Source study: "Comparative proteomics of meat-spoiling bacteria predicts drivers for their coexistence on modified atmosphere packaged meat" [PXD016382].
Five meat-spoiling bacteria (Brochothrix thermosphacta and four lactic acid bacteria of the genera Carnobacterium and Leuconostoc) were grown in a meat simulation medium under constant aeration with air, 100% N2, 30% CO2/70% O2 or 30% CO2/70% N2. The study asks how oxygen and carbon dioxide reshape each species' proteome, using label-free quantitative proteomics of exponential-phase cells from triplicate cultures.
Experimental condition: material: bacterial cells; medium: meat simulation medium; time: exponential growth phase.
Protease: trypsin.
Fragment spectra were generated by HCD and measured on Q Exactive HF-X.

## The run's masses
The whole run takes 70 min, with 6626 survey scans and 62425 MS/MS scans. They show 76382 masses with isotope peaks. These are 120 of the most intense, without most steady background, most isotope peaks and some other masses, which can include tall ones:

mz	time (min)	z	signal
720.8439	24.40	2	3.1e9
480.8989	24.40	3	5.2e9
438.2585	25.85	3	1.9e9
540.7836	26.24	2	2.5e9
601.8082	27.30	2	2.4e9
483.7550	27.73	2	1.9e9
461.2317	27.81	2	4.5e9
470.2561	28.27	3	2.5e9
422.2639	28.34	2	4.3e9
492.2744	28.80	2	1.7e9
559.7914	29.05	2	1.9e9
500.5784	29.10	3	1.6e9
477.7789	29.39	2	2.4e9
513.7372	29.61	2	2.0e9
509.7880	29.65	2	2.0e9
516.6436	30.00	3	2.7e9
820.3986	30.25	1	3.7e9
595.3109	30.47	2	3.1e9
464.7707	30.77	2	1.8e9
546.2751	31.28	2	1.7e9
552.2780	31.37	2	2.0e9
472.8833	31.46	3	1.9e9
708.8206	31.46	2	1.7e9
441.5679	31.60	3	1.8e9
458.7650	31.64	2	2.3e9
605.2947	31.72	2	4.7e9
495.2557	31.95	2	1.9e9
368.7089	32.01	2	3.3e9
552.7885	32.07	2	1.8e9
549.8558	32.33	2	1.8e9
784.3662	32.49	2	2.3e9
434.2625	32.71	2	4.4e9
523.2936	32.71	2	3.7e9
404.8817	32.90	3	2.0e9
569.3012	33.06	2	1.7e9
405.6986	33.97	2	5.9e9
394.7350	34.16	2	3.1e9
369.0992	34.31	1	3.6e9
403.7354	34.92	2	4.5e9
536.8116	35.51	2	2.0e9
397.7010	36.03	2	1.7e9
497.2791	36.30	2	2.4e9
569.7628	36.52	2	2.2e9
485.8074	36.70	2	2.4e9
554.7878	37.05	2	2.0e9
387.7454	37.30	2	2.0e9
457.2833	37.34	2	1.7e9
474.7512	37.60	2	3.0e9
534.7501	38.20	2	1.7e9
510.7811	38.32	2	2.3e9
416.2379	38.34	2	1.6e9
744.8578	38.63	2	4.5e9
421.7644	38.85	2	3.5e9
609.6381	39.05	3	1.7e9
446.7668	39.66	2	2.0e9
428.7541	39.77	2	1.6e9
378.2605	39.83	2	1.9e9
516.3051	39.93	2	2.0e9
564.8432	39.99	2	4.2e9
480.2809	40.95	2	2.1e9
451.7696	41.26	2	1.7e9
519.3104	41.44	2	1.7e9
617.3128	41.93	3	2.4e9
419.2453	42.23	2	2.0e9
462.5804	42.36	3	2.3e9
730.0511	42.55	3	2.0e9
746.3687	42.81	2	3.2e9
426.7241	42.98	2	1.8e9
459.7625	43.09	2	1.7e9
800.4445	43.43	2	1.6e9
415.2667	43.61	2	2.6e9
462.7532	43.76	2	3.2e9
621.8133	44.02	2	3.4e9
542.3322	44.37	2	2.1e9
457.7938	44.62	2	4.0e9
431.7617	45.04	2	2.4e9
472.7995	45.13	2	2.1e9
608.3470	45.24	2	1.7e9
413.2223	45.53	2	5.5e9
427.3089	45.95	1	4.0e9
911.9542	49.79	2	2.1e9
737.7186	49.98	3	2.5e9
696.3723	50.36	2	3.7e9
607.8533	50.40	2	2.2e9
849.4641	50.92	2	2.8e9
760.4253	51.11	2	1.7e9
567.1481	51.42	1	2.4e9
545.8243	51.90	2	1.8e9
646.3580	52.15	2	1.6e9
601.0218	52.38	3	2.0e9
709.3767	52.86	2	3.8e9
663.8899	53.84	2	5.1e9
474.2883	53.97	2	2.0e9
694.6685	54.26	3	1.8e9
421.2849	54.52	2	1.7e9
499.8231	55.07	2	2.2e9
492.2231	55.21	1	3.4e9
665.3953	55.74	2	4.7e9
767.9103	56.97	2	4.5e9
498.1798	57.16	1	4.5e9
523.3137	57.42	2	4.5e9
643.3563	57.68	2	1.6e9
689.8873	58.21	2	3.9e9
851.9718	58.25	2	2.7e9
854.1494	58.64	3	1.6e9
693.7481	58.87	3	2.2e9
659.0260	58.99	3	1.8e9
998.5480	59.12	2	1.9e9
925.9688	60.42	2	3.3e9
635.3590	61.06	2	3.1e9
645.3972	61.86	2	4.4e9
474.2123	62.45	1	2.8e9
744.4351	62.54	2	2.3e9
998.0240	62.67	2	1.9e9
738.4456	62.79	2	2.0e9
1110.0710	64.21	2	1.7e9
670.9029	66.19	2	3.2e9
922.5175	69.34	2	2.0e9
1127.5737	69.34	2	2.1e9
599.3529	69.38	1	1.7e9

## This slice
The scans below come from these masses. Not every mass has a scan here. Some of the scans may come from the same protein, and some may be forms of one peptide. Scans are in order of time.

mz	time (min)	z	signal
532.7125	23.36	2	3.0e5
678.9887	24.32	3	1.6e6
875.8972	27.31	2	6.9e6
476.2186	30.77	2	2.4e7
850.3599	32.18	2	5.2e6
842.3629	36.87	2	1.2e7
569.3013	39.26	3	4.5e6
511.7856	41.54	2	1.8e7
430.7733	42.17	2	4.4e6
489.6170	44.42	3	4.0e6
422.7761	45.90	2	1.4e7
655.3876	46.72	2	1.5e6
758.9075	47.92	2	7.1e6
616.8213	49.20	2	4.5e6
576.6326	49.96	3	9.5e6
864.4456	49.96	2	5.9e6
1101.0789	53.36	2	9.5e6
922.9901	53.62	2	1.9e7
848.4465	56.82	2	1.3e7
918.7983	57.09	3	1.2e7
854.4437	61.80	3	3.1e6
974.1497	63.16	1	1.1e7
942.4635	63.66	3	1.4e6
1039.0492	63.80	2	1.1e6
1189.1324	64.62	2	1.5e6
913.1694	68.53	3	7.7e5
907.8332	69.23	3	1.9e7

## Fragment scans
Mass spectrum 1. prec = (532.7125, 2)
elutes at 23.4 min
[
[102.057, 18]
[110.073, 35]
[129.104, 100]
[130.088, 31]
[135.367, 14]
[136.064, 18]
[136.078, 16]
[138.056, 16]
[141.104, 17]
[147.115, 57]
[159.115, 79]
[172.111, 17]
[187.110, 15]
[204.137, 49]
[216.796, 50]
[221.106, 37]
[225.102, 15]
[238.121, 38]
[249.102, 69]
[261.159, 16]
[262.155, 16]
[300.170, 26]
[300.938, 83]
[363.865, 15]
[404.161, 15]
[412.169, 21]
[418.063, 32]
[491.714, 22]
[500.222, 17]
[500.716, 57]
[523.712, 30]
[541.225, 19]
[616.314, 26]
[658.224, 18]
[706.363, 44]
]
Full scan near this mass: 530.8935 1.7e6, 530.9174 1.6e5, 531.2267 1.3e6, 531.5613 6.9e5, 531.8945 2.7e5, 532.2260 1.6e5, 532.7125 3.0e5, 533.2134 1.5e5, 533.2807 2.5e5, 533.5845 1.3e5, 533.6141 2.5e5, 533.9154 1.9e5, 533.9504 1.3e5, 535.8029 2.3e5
Matches: unidentified

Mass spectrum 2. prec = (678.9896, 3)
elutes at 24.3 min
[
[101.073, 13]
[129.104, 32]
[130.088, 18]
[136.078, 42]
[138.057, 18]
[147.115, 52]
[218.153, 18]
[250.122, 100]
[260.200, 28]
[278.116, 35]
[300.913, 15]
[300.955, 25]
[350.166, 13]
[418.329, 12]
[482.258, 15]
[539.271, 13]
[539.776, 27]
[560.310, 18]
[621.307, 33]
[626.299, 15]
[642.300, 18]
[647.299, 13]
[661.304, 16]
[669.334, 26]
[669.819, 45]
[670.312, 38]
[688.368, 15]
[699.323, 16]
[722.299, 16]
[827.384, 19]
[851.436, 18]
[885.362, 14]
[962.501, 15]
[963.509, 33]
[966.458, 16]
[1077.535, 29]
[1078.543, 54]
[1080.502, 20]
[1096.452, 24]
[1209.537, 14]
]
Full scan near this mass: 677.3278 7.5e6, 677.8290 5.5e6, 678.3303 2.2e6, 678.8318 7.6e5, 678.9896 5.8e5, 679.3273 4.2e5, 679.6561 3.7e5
Matches: {"ERQNNGQQNDYQENVAK": 0.99}
Source protein: Cation-translocating P-type ATPase (RAK27_03330, A0AAW9JVL0)
Matched peaks: 101.073 = imm. Q | 129.104 = y1-18 | 130.088 = y1-17 | 136.078 = imm. Y | 147.115 = y1 | 218.153 = y2 | 350.166 = b6^2 | 560.310 = y5 | 642.300 = b5 | 688.368 = y6 | 699.323 = b6 | 827.384 = b7 | 851.436 = y7 | 966.458 = y8 | 1080.502 = y9

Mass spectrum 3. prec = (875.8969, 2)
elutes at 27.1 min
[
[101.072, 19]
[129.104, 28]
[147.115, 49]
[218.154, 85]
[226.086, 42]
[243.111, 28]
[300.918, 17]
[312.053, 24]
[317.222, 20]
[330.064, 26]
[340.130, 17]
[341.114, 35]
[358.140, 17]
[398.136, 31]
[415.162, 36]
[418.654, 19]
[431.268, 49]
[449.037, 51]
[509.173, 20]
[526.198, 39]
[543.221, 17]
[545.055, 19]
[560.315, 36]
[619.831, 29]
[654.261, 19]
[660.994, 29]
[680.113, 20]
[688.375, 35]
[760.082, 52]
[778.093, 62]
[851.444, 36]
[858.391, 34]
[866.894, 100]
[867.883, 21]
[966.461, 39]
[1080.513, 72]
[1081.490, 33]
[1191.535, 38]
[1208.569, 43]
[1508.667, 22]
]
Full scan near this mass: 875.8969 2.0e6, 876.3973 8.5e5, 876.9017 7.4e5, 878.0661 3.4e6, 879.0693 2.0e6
Against scan 2, the neutral mass is about 284.17 Da lighter. Recurring here: scan 2's y1, y2, y5, y6, y7, y8 and y9. Shifted by that mass: that scan's b5 to 358.140 (b3 here), b6 to 415.162 (b4 here), b7 to 543.221 (b5 here).
Matches: {"QNN[+0.9840]GQQNDYQENVAK": 0.98}
Source protein: Cation-translocating P-type ATPase (RAK27_03330, A0AAW9JVL0)
Matched peaks: 101.072 = a1 | 129.104 = y1-18 | 147.115 = y1 | 218.154 = y2 | 226.086 = b2-17 | 243.111 = b2 | 317.222 = y3 | 340.130 = b3-18 | 341.114 = b3-17 | 358.140 = b3 | 398.136 = b4-17 | 415.162 = b4 | 431.268 = y4 | 526.198 = b5-17 | 543.221 = b5 | 560.315 = y5 | 654.261 = b6-17 | 688.375 = y6 | 851.444 = y7 | 866.894 = p-18^2 | 966.461 = y8 | 1080.513 = y9 | 1191.535 = y10-17 | 1208.569 = y10 | 1508.667 = y13

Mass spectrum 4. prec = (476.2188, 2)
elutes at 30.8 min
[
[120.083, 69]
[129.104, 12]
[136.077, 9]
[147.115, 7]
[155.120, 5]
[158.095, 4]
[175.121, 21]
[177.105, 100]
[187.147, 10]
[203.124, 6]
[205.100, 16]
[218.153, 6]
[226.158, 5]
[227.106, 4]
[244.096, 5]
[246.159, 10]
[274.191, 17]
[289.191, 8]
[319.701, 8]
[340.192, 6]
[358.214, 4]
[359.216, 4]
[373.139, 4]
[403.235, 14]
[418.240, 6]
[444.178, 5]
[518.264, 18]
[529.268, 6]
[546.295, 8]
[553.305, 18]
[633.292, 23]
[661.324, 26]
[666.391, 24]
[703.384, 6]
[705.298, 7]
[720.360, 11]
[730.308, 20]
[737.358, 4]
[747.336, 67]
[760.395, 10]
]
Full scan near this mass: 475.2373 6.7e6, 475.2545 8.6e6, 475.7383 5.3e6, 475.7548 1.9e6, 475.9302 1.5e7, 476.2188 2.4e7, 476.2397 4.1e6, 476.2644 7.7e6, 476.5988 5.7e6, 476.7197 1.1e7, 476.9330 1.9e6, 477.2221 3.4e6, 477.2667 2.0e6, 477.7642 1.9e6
Matches: {"GFNDDEVR": 0.99}
Source protein: Cation-translocating P-type ATPase (RAK27_03330, A0AAW9JVL0)
Matched peaks: 120.083 = imm. F | 158.095 = y1-17 | 175.121 = y1 | 177.105 = a2 | 205.100 = b2 | 274.191 = y2 | 403.235 = y3 | 518.264 = y4 | 633.292 = y5 | 730.308 = y6-17 | 747.336 = y6
Apparently also in the isolation window: TPKPEIVDQEAAK [z=3] - 147.115 = y1 | 218.153 = y2 | 289.191 = y3 | 546.295 = y5 | 553.305 = b5 | 661.324 = y6 | 666.391 = b6 | 760.395 = y7

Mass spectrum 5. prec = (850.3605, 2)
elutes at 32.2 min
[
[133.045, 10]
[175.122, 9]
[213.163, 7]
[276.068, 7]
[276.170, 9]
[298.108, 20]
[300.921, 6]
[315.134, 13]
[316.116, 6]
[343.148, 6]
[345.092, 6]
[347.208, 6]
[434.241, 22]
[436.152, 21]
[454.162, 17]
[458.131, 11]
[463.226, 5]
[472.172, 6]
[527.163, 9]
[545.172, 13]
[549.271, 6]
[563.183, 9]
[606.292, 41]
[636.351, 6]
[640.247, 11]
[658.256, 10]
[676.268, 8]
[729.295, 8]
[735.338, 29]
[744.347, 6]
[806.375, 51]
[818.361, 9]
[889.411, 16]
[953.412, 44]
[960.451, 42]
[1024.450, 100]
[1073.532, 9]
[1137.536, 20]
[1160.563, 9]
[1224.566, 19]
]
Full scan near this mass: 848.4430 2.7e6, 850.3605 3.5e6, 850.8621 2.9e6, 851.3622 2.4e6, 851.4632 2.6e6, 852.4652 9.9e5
Matches: {"EADC[+57.0215]SIAM[+15.9949]AEGDSATR": 0.99}
Source protein: Cation-translocating P-type ATPase (RAK27_03330, A0AAW9JVL0)
Matched peaks: 133.045 = imm. C(cam) | 175.122 = y1 | 276.068 = int(DC[+57.0215]) | 276.170 = y2 | 298.108 = b3-18 | 316.116 = b3 | 347.208 = y3 | 434.241 = y4 | 545.172 = b5-18 | 549.271 = y5 | 563.183 = b5 | 606.292 = y6 | 658.256 = b6-18 | 676.268 = b6 | 729.295 = b7-18 | 735.338 = y7 | 806.375 = y8 | 818.361 = p-64^2 | 889.411 = y9-64 | 953.412 = y9 | 960.451 = y10-64 | 1024.450 = y10 | 1073.532 = y11-64 | 1137.536 = y11 | 1160.563 = y12-64 | 1224.566 = y12

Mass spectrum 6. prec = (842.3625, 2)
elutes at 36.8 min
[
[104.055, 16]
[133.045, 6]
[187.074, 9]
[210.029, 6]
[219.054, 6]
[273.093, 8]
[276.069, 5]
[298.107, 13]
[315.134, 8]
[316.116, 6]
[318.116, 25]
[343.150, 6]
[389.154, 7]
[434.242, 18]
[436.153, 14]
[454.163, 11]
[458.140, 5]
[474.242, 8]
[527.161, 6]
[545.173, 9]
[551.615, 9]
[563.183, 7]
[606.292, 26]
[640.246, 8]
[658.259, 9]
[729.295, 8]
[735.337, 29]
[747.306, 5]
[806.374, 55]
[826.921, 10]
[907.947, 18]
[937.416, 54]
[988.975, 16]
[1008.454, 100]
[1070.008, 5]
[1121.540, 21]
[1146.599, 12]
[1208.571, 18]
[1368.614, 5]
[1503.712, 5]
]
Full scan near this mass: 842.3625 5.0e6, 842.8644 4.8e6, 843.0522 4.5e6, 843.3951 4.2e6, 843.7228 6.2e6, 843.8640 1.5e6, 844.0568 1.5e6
Against scan 5, the neutral mass is about 16.00 Da lighter. Recurring here: that scan's b3, b5, y4, y6, y7 and y8. Shifted by that mass: scan 5's y9 to 937.416, y10 to 1008.454, y11 to 1121.540, y12 to 1208.571.
Matches: {"EADC[+57.0215]SIAMAEGDSATR": 0.99}
Source protein: Cation-translocating P-type ATPase (RAK27_03330, A0AAW9JVL0)
Matched peaks: 104.055 = imm. M | 133.045 = imm. C(cam) | 187.074 = int(AD) | 276.069 = int(DC[+57.0215]) | 298.107 = b3-18 | 316.116 = b3 | 389.154 = int(MAEG) | 434.242 = y4 | 458.140 = b4-18 | 545.173 = b5-18 | 563.183 = b5 | 606.292 = y6 | 658.259 = b6-18 | 729.295 = b7-18 | 735.337 = y7 | 747.306 = b7 | 806.374 = y8 | 937.416 = y9 | 1008.454 = y10 | 1121.540 = y11 | 1208.571 = y12 | 1368.614 = y13

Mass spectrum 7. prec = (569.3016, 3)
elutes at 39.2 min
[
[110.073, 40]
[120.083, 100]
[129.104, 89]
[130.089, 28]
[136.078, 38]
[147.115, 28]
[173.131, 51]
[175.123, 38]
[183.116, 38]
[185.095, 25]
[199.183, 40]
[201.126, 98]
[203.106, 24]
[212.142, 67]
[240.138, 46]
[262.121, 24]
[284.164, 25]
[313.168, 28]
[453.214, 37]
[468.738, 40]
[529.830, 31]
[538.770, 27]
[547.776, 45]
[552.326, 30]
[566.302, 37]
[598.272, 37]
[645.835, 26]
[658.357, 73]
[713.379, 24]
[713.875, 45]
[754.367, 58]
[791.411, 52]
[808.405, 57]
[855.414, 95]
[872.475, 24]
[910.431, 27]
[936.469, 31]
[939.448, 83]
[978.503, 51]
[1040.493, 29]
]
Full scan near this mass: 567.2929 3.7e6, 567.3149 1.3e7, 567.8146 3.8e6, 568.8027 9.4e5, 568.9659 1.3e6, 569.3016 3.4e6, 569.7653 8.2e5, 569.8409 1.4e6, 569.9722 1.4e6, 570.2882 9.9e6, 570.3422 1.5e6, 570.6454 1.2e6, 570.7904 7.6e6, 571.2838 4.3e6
Matches: {"FNQPTESEKELLNR at M+1": 0.45}
Source protein: Elongation factor G-binding protein (RAK27_00475, A0AAW9JWP8), if the peptide is right
Matched peaks: 120.083 = imm. F | 262.121 = b2 | 658.357 = y11^2 | 713.379 = y12-18^2 | 713.875 = y12-17^2

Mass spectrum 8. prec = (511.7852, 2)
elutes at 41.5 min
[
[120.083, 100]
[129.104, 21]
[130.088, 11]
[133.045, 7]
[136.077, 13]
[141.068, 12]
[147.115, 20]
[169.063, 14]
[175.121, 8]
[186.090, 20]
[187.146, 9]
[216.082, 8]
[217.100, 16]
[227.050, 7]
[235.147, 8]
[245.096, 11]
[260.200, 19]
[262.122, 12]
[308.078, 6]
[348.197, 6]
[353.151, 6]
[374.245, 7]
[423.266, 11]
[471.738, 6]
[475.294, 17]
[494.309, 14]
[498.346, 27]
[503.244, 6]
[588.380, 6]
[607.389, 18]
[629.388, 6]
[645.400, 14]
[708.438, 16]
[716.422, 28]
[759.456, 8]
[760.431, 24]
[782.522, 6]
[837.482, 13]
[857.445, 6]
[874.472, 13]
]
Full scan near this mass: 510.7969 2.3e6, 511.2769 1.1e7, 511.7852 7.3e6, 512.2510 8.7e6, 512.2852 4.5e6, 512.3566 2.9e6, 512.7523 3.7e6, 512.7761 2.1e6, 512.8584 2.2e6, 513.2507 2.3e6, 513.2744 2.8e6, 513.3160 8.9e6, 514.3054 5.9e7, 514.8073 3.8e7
Matches: {"ANETLAYLK": 0.99}
Source protein: Cation-translocating P-type ATPase (RAK27_03330, A0AAW9JVL0)
Matched peaks: 129.104 = y1-18 | 130.088 = y1-17 | 136.077 = imm. Y | 147.115 = y1 | 169.063 = b2-17 | 186.090 = b2 | 260.200 = y2 | 348.197 = int(LAY) | 423.266 = y3 | 494.309 = y4 | 607.389 = y5 | 708.438 = y6 | 837.482 = y7

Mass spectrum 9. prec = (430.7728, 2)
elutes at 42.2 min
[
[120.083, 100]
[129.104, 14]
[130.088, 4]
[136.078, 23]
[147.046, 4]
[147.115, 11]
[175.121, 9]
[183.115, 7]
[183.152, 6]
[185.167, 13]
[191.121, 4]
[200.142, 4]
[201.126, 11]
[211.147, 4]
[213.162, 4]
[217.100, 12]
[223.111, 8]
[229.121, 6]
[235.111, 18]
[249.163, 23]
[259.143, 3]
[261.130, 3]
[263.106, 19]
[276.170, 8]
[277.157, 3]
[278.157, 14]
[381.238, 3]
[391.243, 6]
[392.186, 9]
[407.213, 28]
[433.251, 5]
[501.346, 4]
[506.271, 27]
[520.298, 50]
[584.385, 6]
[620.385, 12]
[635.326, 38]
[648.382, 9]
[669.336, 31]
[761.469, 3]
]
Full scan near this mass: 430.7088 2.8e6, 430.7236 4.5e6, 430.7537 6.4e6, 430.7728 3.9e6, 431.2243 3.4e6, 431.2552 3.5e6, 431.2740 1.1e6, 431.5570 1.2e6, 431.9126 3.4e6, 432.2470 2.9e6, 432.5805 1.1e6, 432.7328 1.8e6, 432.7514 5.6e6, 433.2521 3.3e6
Matches: {"VLM[+15.9949]LAVAK": 0.90}
Source protein: Cation-translocating P-type ATPase (RAK27_03330, A0AAW9JVL0)
Matched peaks: 129.104 = y1-18 | 130.088 = y1-17 | 147.115 = y1 | 185.167 = a2 | 200.142 = y2-18 | 201.126 = y2-17 | 213.162 = b2 | 381.238 = y7^2 | 501.346 = y5 | 584.385 = y6-64 | 648.382 = y6 | 761.469 = y7

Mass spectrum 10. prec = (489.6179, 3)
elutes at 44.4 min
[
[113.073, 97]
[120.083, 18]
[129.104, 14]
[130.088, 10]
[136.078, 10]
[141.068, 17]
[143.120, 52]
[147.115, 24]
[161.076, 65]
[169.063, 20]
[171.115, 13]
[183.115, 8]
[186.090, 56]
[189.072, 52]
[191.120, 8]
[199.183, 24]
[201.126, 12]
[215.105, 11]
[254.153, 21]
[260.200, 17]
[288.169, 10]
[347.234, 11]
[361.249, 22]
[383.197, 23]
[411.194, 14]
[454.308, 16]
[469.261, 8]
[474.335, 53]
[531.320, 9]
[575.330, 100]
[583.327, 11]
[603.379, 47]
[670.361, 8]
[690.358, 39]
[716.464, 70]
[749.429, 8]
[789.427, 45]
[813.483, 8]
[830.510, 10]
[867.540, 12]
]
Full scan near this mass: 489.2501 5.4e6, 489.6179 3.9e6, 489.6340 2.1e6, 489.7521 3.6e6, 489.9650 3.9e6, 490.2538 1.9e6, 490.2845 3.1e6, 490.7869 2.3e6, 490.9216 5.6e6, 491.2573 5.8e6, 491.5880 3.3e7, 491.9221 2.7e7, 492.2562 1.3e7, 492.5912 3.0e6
Matches: {"LIGIEGTLSPTTHK": 0.60}
Source protein: Elongation factor G-binding protein (RAK27_00475, A0AAW9JWP8), if the peptide is right
Matched peaks: 130.088 = y1-17 | 147.115 = y1 | 199.183 = a2 | 583.327 = y5 | 670.361 = y6

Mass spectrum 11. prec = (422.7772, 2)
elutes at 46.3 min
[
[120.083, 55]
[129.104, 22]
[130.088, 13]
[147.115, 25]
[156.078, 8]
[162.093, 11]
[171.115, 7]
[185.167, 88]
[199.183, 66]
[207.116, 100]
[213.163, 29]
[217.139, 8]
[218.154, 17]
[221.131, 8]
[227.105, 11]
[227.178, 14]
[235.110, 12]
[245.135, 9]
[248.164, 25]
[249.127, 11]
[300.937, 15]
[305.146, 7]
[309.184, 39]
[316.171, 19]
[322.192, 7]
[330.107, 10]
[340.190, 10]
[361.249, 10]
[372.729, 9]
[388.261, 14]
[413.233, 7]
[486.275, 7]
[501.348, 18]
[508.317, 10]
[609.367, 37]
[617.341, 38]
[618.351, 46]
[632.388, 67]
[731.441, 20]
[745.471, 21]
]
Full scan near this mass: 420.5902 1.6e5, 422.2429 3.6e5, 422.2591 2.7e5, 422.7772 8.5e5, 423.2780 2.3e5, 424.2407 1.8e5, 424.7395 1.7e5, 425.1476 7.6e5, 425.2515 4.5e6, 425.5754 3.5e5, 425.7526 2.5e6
Compared with scan 9, the neutral mass is about 15.99 Da lighter. The peaks in common include scan 9's b2, y1 and y5. Shifted by that mass: scan 9's y6 to 632.388, y7 to 745.471.
Matches: {"VLMLAVAK": 0.99}
Source protein: Cation-translocating P-type ATPase (RAK27_03330, A0AAW9JVL0)
Matched peaks: 129.104 = y1-18 | 130.088 = y1-17 | 147.115 = y1 | 185.167 = a2 | 213.163 = b2 | 218.154 = y2 | 316.171 = int(MLA) | 388.261 = y4 | 501.348 = y5 | 632.388 = y6 | 745.471 = y7

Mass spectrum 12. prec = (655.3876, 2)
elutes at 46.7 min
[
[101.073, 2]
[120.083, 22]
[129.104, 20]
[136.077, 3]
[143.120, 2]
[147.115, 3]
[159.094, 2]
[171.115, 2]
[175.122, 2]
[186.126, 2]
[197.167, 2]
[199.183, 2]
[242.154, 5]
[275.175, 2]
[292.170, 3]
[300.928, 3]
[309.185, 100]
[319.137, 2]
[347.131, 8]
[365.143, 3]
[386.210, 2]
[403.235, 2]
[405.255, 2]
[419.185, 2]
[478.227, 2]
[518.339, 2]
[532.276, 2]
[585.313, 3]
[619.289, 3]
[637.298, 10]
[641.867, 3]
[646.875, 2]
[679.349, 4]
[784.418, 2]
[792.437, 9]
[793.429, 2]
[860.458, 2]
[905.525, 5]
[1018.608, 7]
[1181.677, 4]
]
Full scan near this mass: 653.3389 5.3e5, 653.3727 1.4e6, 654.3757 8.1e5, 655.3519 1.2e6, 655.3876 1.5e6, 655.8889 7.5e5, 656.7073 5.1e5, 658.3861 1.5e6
Matches: {"KYLILFEQQK": 0.99}
Source protein: Elongation factor G-binding protein (RAK27_00475, A0AAW9JWP8)
Matched peaks: 101.073 = imm. Q | 120.083 = imm. F | 129.104 = y1-18 | 136.077 = imm. Y | 147.115 = y1 | 275.175 = y2 | 292.170 = b2 | 386.210 = y3-17 | 403.235 = y3 | 405.255 = b3 | 518.339 = b4 | 532.276 = y4 | 646.875 = p-17^2 | 679.349 = y5 | 792.437 = y6 | 905.525 = y7 | 1018.608 = y8 | 1181.677 = y9

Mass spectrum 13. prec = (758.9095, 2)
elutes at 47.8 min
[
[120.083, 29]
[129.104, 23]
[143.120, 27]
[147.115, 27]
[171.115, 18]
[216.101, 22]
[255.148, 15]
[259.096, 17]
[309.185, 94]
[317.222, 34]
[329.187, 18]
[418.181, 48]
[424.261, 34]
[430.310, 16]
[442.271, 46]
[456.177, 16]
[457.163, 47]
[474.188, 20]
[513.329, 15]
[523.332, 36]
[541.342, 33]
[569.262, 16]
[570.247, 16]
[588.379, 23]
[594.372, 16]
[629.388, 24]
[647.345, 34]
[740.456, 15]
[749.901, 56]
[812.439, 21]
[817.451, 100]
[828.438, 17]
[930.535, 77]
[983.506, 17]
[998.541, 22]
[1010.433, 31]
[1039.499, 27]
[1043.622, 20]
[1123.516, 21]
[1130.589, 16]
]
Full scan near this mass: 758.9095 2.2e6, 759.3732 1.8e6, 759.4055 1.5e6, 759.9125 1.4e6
Matches: {"QSEEILGLSANEVK": 0.90}
Source protein: Cation-translocating P-type ATPase (RAK27_03330, A0AAW9JVL0)
Matched peaks: 129.104 = y1-18 | 147.115 = y1 | 216.101 = b2 | 329.187 = int(GLSA) | 456.177 = b4-18 | 457.163 = b4-17 | 474.188 = b4 | 569.262 = b5-18 | 570.247 = b5-17 | 647.345 = y6 | 749.901 = p-18^2 | 817.451 = y8 | 930.535 = y9 | 1043.622 = y10

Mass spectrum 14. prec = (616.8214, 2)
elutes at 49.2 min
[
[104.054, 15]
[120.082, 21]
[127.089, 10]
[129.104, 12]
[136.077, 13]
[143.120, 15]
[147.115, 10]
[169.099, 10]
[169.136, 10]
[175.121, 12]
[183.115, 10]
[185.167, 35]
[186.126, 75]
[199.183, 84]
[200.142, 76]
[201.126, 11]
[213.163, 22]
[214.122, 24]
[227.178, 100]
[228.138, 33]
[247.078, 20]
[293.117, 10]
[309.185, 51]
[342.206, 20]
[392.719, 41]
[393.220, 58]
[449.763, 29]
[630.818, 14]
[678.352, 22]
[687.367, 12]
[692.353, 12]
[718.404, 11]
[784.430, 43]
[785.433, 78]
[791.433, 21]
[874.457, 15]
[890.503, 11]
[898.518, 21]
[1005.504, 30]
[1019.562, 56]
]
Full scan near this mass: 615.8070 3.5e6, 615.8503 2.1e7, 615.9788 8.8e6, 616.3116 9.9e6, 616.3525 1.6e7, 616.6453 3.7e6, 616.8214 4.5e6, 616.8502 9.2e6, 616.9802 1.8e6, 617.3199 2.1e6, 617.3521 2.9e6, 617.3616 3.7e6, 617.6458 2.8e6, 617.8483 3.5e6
Matches: {"NIMELDELQK": 0.90}
Source protein: Elongation factor G-binding protein (RAK27_00475, A0AAW9JWP8)
Matched peaks: 104.054 = imm. M | 147.115 = y1 | 200.142 = a2 | 228.138 = b2 | 874.457 = y7 | 1005.504 = y8

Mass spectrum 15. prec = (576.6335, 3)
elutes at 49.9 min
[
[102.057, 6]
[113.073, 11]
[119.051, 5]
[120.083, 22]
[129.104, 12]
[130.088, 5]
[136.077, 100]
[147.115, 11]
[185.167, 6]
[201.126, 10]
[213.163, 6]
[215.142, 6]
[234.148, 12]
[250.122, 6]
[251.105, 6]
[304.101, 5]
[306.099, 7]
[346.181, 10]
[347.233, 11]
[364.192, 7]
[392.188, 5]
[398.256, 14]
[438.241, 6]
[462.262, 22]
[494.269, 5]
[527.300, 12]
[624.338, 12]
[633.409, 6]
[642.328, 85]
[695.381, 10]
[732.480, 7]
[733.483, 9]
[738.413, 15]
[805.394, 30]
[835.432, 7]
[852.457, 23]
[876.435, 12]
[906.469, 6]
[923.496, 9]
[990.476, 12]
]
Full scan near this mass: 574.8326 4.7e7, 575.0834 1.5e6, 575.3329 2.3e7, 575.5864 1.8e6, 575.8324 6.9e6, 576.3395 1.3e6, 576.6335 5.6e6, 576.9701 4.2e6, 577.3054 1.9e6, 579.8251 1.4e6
Matches: {"RAGLEDYANYIDLSK": 0.99}
Source protein: Cation-translocating P-type ATPase (RAK27_03330, A0AAW9JVL0)
Matched peaks: 102.057 = imm. E | 129.104 = y1-18 | 130.088 = y1-17 | 136.077 = imm. Y | 147.115 = y1 | 201.126 = int(LS) | 234.148 = y2 | 347.233 = y3 | 392.188 = int(YID) | 398.256 = b4 | 462.262 = y4 | 527.300 = b5 | 642.328 = b6 | 738.413 = y6 | 805.394 = b7 | 835.432 = y7-17 | 852.457 = y7 | 876.435 = b8 | 906.469 = y8-17 | 923.496 = y8 | 990.476 = b9

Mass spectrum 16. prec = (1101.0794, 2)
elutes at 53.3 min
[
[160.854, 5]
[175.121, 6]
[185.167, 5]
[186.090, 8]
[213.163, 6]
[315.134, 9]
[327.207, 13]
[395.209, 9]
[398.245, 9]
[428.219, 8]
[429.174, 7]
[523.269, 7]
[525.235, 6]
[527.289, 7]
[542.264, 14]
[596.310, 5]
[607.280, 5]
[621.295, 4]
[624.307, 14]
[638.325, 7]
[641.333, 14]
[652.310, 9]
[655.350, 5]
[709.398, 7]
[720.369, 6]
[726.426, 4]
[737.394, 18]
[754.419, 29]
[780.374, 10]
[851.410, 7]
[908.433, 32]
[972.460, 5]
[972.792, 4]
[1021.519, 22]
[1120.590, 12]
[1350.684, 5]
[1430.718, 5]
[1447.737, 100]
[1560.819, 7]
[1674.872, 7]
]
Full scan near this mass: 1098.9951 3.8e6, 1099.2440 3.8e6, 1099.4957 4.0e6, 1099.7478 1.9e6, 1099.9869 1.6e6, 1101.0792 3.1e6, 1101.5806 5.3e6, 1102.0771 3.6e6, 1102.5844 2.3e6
Matches: {"LVNAENLPTEVLGAQEQGYR": 0.99}
Source protein: Cation-translocating P-type ATPase (RAK27_03330, A0AAW9JVL0)
Matched peaks: 175.121 = y1 | 185.167 = a2 | 186.090 = int(NA) | 213.163 = b2 | 315.134 = int(NAE) | 327.207 = b3 | 395.209 = y3 | 398.245 = b4 | 428.219 = int(AENL) | 523.269 = y4 | 527.289 = b5 | 624.307 = b6-17 | 641.333 = b6 | 652.310 = y5 | 726.426 = a7 | 737.394 = b7-17 | 754.419 = b7 | 780.374 = y6 | 851.410 = y7 | 908.433 = y8 | 1021.519 = y9 | 1120.590 = y10 | 1350.684 = y12 | 1430.718 = y13-17 | 1447.737 = y13 | 1560.819 = y14 | 1674.872 = y15

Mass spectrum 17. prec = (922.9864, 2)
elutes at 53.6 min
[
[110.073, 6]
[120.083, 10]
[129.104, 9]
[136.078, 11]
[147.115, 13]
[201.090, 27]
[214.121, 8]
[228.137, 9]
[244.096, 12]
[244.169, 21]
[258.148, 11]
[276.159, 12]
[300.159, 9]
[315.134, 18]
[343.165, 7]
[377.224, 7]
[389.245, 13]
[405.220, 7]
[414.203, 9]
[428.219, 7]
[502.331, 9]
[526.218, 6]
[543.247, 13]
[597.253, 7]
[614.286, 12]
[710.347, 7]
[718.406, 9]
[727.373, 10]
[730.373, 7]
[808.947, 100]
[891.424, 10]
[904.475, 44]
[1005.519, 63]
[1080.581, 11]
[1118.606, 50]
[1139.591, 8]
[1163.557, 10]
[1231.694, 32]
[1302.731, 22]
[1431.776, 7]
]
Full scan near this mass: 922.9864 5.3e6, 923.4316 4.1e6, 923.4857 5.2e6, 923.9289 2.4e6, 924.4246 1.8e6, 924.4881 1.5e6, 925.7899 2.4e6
Matches: {"AEVNEALLTGESELIEK": 0.90}
Source protein: Cation-translocating P-type ATPase (RAK27_03330, A0AAW9JVL0)
Matched peaks: 129.104 = y1-18 | 147.115 = y1 | 201.090 = b2 | 214.121 = int(VN) | 244.096 = int(NE) | 258.148 = y2-18 | 276.159 = y2 | 300.159 = b3 | 315.134 = int(NEA) | 343.165 = int(EVN) | 389.245 = y3 | 414.203 = b4 | 428.219 = int(NEAL) | 502.331 = y4 | 526.218 = b5-17 | 543.247 = b5 | 597.253 = b6-17 | 614.286 = b6 | 710.347 = b7-17 | 718.406 = y6 | 727.373 = b7 | 904.475 = y8 | 1005.519 = y9 | 1118.606 = y10 | 1231.694 = y11 | 1302.731 = y12 | 1431.776 = y13

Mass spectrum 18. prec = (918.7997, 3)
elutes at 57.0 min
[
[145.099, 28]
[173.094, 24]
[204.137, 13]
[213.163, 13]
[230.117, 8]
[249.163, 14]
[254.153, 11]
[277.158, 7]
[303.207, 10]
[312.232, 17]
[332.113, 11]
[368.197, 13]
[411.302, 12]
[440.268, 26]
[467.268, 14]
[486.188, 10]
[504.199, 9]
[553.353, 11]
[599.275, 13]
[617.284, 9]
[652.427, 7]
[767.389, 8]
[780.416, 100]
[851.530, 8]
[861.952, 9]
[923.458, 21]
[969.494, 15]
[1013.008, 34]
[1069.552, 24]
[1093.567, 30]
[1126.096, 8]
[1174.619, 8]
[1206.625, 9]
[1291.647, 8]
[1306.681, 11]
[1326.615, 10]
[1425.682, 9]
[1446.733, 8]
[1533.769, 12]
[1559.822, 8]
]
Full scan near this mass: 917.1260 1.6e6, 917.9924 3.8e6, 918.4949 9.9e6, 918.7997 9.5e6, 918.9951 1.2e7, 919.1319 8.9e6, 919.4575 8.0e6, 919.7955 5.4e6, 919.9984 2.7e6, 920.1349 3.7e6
Matches: {"TASDELLSGSFLSSGQC[+57.0215]YAQVIHVGK": 0.99}
Source protein: Cation-translocating P-type ATPase (RAK27_03330, A0AAW9JVL0)
Matched peaks: 145.099 = a2 | 173.094 = b2 | 204.137 = y2 | 213.163 = int(VI) | 303.207 = y3 | 332.113 = int(SDE) | 440.268 = y4 | 486.188 = b5-18 | 504.199 = b5 | 553.353 = y5 | 599.275 = b6-18 | 617.284 = b6 | 652.427 = y6 | 767.389 = y14^2 | 969.494 = y18^2 | 1013.008 = y19^2 | 1069.552 = y20^2 | 1126.096 = y21^2 | 1174.619 = y10 | 1291.647 = y24^2 | 1446.733 = y13 | 1533.769 = y14
Apparently also in the isolation window: IYPGVNVGIGGDDTLFAK [z=2] - 277.158 = b2 | 923.458 = y9 | 1093.567 = y11 | 1306.681 = y13 | 1559.822 = y16

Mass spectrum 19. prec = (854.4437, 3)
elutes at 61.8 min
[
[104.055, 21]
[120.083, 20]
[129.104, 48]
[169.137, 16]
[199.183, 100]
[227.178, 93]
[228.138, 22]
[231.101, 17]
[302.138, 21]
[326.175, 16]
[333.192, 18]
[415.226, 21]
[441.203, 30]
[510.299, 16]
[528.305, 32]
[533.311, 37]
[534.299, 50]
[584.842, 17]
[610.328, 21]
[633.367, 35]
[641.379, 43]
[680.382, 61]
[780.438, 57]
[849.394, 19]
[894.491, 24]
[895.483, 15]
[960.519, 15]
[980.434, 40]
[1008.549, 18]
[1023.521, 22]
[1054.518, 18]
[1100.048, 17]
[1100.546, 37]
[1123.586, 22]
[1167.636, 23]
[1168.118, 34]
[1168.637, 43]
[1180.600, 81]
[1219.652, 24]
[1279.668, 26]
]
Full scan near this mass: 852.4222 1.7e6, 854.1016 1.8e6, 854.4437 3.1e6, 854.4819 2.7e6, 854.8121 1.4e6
Matches: {"ILVQDMYSVEVLAHVDTLC[+57.0215]LDK": 0.55}
Source protein: Cation-translocating P-type ATPase (RAK27_03330, A0AAW9JVL0), if the peptide is right
Matched peaks: 104.055 = imm. M | 199.183 = a2 | 227.178 = b2 | 1054.518 = y18^2 | 1100.546 = y9

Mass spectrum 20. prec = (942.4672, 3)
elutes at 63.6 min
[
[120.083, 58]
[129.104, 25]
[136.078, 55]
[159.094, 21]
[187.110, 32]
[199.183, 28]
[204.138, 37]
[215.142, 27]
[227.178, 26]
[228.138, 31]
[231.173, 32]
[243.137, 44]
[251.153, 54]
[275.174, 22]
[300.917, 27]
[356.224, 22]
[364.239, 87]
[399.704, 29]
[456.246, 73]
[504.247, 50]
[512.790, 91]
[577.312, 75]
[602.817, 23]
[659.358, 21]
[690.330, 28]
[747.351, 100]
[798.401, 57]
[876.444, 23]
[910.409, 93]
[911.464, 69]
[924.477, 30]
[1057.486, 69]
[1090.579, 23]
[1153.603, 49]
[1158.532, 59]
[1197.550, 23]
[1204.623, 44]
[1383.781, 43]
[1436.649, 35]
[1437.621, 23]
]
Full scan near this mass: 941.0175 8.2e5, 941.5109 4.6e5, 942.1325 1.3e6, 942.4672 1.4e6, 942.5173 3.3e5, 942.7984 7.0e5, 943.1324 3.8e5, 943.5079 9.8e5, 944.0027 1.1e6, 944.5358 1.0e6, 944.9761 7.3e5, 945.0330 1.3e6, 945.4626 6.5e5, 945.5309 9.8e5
Matches: {"LHIPNWDTLNLADYTFYGWNDAGK at M+1": 0.99}
Source protein: Elongation factor G-binding protein (RAK27_00475, A0AAW9JWP8)
Matched peaks: 120.083 = imm. F | 129.104 = y1-18 | 136.078 = imm. Y | 159.094 = imm. W | 187.110 = y2-17 | 204.138 = y2 | 215.142 = int(TL) | 228.138 = int(LN) | 251.153 = b2 | 275.174 = y3 | 364.239 = b3 | 504.247 = y5 | 602.817 = b10^2 | 659.358 = b11^2 | 690.330 = y6 | 747.351 = y7 | 876.444 = b7 | 910.409 = y8 | 1057.486 = y9 | 1090.579 = b9 | 1158.532 = y10 | 1204.623 = b10

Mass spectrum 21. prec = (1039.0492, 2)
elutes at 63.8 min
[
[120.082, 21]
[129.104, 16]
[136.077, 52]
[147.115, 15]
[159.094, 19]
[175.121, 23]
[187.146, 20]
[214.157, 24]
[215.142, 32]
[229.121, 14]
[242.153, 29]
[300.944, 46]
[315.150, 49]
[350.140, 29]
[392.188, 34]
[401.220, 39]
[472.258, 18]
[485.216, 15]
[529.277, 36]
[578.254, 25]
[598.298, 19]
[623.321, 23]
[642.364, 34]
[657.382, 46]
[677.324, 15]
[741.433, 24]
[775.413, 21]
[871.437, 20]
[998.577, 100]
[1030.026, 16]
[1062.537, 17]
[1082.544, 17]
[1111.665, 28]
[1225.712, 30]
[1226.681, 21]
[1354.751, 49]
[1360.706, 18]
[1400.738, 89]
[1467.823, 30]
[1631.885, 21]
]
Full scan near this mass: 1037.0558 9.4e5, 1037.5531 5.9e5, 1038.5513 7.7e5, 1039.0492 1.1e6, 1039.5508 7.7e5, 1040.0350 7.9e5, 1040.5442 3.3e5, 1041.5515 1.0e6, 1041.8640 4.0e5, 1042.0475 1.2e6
Matches: {"WGAMYLENIGTVVLGAPER at M+1": 0.99}
Source protein: Cation-translocating P-type ATPase (RAK27_03330, A0AAW9JVL0)
Matched peaks: 136.077 = imm. Y | 159.094 = imm. W | 175.121 = y1 | 242.153 = int(LGA) | 315.150 = b3 | 401.220 = y3 | 472.258 = y4 | 529.277 = y5 | 642.364 = y6 | 741.433 = y7 | 998.577 = y10 | 1030.026 = p-17^2 | 1111.665 = y11 | 1225.712 = y12 | 1354.751 = y13 | 1467.823 = y14

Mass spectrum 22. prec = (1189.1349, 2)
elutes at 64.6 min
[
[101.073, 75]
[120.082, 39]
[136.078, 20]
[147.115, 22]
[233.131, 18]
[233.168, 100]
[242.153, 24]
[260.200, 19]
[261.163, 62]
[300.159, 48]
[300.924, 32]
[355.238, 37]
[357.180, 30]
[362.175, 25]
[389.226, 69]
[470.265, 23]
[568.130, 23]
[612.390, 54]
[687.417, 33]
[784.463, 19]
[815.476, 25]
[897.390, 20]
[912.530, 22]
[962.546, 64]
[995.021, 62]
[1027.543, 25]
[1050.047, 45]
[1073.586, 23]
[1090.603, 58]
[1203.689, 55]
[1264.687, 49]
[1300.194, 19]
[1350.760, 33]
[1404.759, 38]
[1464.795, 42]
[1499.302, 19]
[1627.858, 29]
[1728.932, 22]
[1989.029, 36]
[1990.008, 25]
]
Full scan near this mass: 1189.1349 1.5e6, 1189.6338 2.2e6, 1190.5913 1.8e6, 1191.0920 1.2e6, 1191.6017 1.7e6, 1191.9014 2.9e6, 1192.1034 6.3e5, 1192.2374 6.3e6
Matches: {"FIQPYTYNFIQFQANELLK": 0.99}
Source protein: Elongation factor G-binding protein (RAK27_00475, A0AAW9JWP8)
Matched peaks: 101.073 = imm. Q | 120.082 = imm. F | 136.078 = imm. Y | 147.115 = y1 | 233.168 = a2 | 242.153 = int(IQ) | 260.200 = y2 | 261.163 = b2 | 357.180 = int(NEL) | 362.175 = int(PYT) | 389.226 = b3 | 470.265 = int(NELL) | 687.417 = y6 | 815.476 = y7 | 962.546 = y8 | 995.021 = y16^2 | 1050.047 = y17-18^2 | 1073.586 = y9-17 | 1090.603 = y9 | 1203.689 = y10 | 1350.760 = y11 | 1464.795 = y12 | 1627.858 = y13 | 1728.932 = y14 | 1989.029 = y16

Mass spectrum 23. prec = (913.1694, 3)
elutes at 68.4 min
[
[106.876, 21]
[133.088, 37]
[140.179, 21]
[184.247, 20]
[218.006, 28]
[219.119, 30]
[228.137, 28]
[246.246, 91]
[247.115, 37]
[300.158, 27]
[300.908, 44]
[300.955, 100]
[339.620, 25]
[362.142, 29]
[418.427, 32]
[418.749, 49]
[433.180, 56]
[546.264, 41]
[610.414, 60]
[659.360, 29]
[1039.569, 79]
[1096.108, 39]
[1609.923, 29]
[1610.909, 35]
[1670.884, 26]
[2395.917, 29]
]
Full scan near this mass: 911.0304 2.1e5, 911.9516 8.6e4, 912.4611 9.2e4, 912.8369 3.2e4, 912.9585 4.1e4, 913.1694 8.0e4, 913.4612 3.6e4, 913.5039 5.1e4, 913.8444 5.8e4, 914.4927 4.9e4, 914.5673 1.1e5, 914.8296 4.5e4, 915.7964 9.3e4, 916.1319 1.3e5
Matches: {"M[+15.9949]VDAILPELEPLAVFEIDDPIRPK at M+1": 0.90}
Source protein: Cation-translocating P-type ATPase (RAK27_03330, A0AAW9JVL0)
Matched peaks: 219.119 = a2 | 247.115 = b2 | 300.158 = int(DAI) | 362.142 = b3 | 433.180 = b4 | 546.264 = b5 | 610.414 = y5 | 659.360 = b6 | 1039.569 = y18^2 | 1096.108 = y19^2 | 1609.923 = y14

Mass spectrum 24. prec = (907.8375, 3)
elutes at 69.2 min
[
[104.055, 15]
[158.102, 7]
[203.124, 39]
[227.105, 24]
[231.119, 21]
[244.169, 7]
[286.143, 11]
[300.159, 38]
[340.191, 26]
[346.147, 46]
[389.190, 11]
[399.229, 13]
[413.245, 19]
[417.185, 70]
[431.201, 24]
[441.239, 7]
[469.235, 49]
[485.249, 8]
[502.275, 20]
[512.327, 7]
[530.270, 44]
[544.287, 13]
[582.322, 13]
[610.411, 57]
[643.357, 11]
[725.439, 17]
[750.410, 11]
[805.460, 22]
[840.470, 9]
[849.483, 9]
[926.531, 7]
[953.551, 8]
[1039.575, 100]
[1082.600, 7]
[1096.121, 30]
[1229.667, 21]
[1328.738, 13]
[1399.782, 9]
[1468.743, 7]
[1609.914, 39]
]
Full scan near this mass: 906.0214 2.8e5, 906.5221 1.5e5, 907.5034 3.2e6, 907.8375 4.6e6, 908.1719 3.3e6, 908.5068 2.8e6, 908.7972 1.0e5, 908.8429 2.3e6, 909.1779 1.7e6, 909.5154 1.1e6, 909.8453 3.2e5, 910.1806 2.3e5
Matches: {"MVDAILPELEPLAVFEIDDPIRPK at M+1": 0.99}
Source protein: Cation-translocating P-type ATPase (RAK27_03330, A0AAW9JVL0)
Matched peaks: 104.055 = imm. M | 203.124 = a2 | 227.105 = int(PE) | 231.119 = b2 | 244.169 = y2 | 286.143 = int(VDA) | 300.159 = int(DAI) | 340.191 = int(LPE) | 346.147 = b3 | 389.190 = a4 | 399.229 = int(VDAI) | 413.245 = int(DAIL) | 417.185 = b4 | 469.235 = int(PELE) | 502.275 = a5 | 530.270 = b5 | 610.411 = y5 | 643.357 = b6 | 725.439 = y6 | 805.460 = y14^2 | 840.470 = y7 | 926.531 = y16^2 | 953.551 = y8 | 1039.575 = y18^2 | 1082.600 = y9 | 1096.121 = y19^2 | 1229.667 = y10 | 1328.738 = y11 | 1399.782 = y12 | 1609.914 = y14

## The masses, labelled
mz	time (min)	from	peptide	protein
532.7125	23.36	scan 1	unassigned	-
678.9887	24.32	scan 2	ERQNNGQQNDYQENVAK	Cation-translocating P-type ATPase (A0AAW9JVL0)
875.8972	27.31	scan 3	QNN[+0.9840]GQQNDYQENVAK	Cation-translocating P-type ATPase (A0AAW9JVL0)
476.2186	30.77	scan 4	GFNDDEVR	Cation-translocating P-type ATPase (A0AAW9JVL0)
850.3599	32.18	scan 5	EADC[+57.0215]SIAM[+15.9949]AEGDSATR	Cation-translocating P-type ATPase (A0AAW9JVL0)
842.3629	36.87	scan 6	EADC[+57.0215]SIAMAEGDSATR	Cation-translocating P-type ATPase (A0AAW9JVL0)
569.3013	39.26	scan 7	FNQPTESEKELLNR at M+1 (only a guess)	Elongation factor G-binding protein (A0AAW9JWP8), if the peptide is right
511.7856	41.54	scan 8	ANETLAYLK	Cation-translocating P-type ATPase (A0AAW9JVL0)
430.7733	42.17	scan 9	VLM[+15.9949]LAVAK	Cation-translocating P-type ATPase (A0AAW9JVL0)
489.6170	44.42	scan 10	LIGIEGTLSPTTHK (uncertain)	Elongation factor G-binding protein (A0AAW9JWP8), if the peptide is right
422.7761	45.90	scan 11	VLMLAVAK	Cation-translocating P-type ATPase (A0AAW9JVL0)
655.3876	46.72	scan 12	KYLILFEQQK	Elongation factor G-binding protein (A0AAW9JWP8)
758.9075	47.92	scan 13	QSEEILGLSANEVK	Cation-translocating P-type ATPase (A0AAW9JVL0)
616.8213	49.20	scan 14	NIMELDELQK	Elongation factor G-binding protein (A0AAW9JWP8)
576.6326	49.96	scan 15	RAGLEDYANYIDLSK	Cation-translocating P-type ATPase (A0AAW9JVL0)
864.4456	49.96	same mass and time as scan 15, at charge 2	RAGLEDYANYIDLSK	Cation-translocating P-type ATPase (A0AAW9JVL0)
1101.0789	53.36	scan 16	LVNAENLPTEVLGAQEQGYR	Cation-translocating P-type ATPase (A0AAW9JVL0)
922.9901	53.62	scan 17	AEVNEALLTGESELIEK	Cation-translocating P-type ATPase (A0AAW9JVL0)
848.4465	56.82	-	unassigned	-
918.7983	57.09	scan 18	TASDELLSGSFLSSGQC[+57.0215]YAQVIHVGK	Cation-translocating P-type ATPase (A0AAW9JVL0)
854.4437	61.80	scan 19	ILVQDMYSVEVLAHVDTLC[+57.0215]LDK (uncertain)	Cation-translocating P-type ATPase (A0AAW9JVL0), if the peptide is right
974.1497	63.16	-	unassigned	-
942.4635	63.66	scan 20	LHIPNWDTLNLADYTFYGWNDAGK at M+1	Elongation factor G-binding protein (A0AAW9JWP8)
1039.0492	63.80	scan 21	WGAMYLENIGTVVLGAPER at M+1	Cation-translocating P-type ATPase (A0AAW9JVL0)
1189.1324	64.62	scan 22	FIQPYTYNFIQFQANELLK	Elongation factor G-binding protein (A0AAW9JWP8)
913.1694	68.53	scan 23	M[+15.9949]VDAILPELEPLAVFEIDDPIRPK at M+1	Cation-translocating P-type ATPase (A0AAW9JVL0)
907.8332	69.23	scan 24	MVDAILPELEPLAVFEIDDPIRPK at M+1	Cation-translocating P-type ATPase (A0AAW9JVL0)

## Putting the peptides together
- Scans 2, 3, 4, 5, 6, 8, 9, 11, 13, 15, 16, 17, 18, 21, 23 and 24: 13 peptides of Cation-translocating P-type ATPase (RAK27_03330, A0AAW9JVL0). These scans cover residues 3-33, 143-185, 370-416, 420-452, 475-497 and 543-558 of its 775 residues. Scan 19 may belong here too.
- Scans 12, 14, 20 and 22: 4 peptides of Elongation factor G-binding protein (RAK27_00475, A0AAW9JWP8). These scans cover residues 4-22, 104-127, 130-139 and 197-206 of its 215 residues. Scans 7 and 10 may belong here too.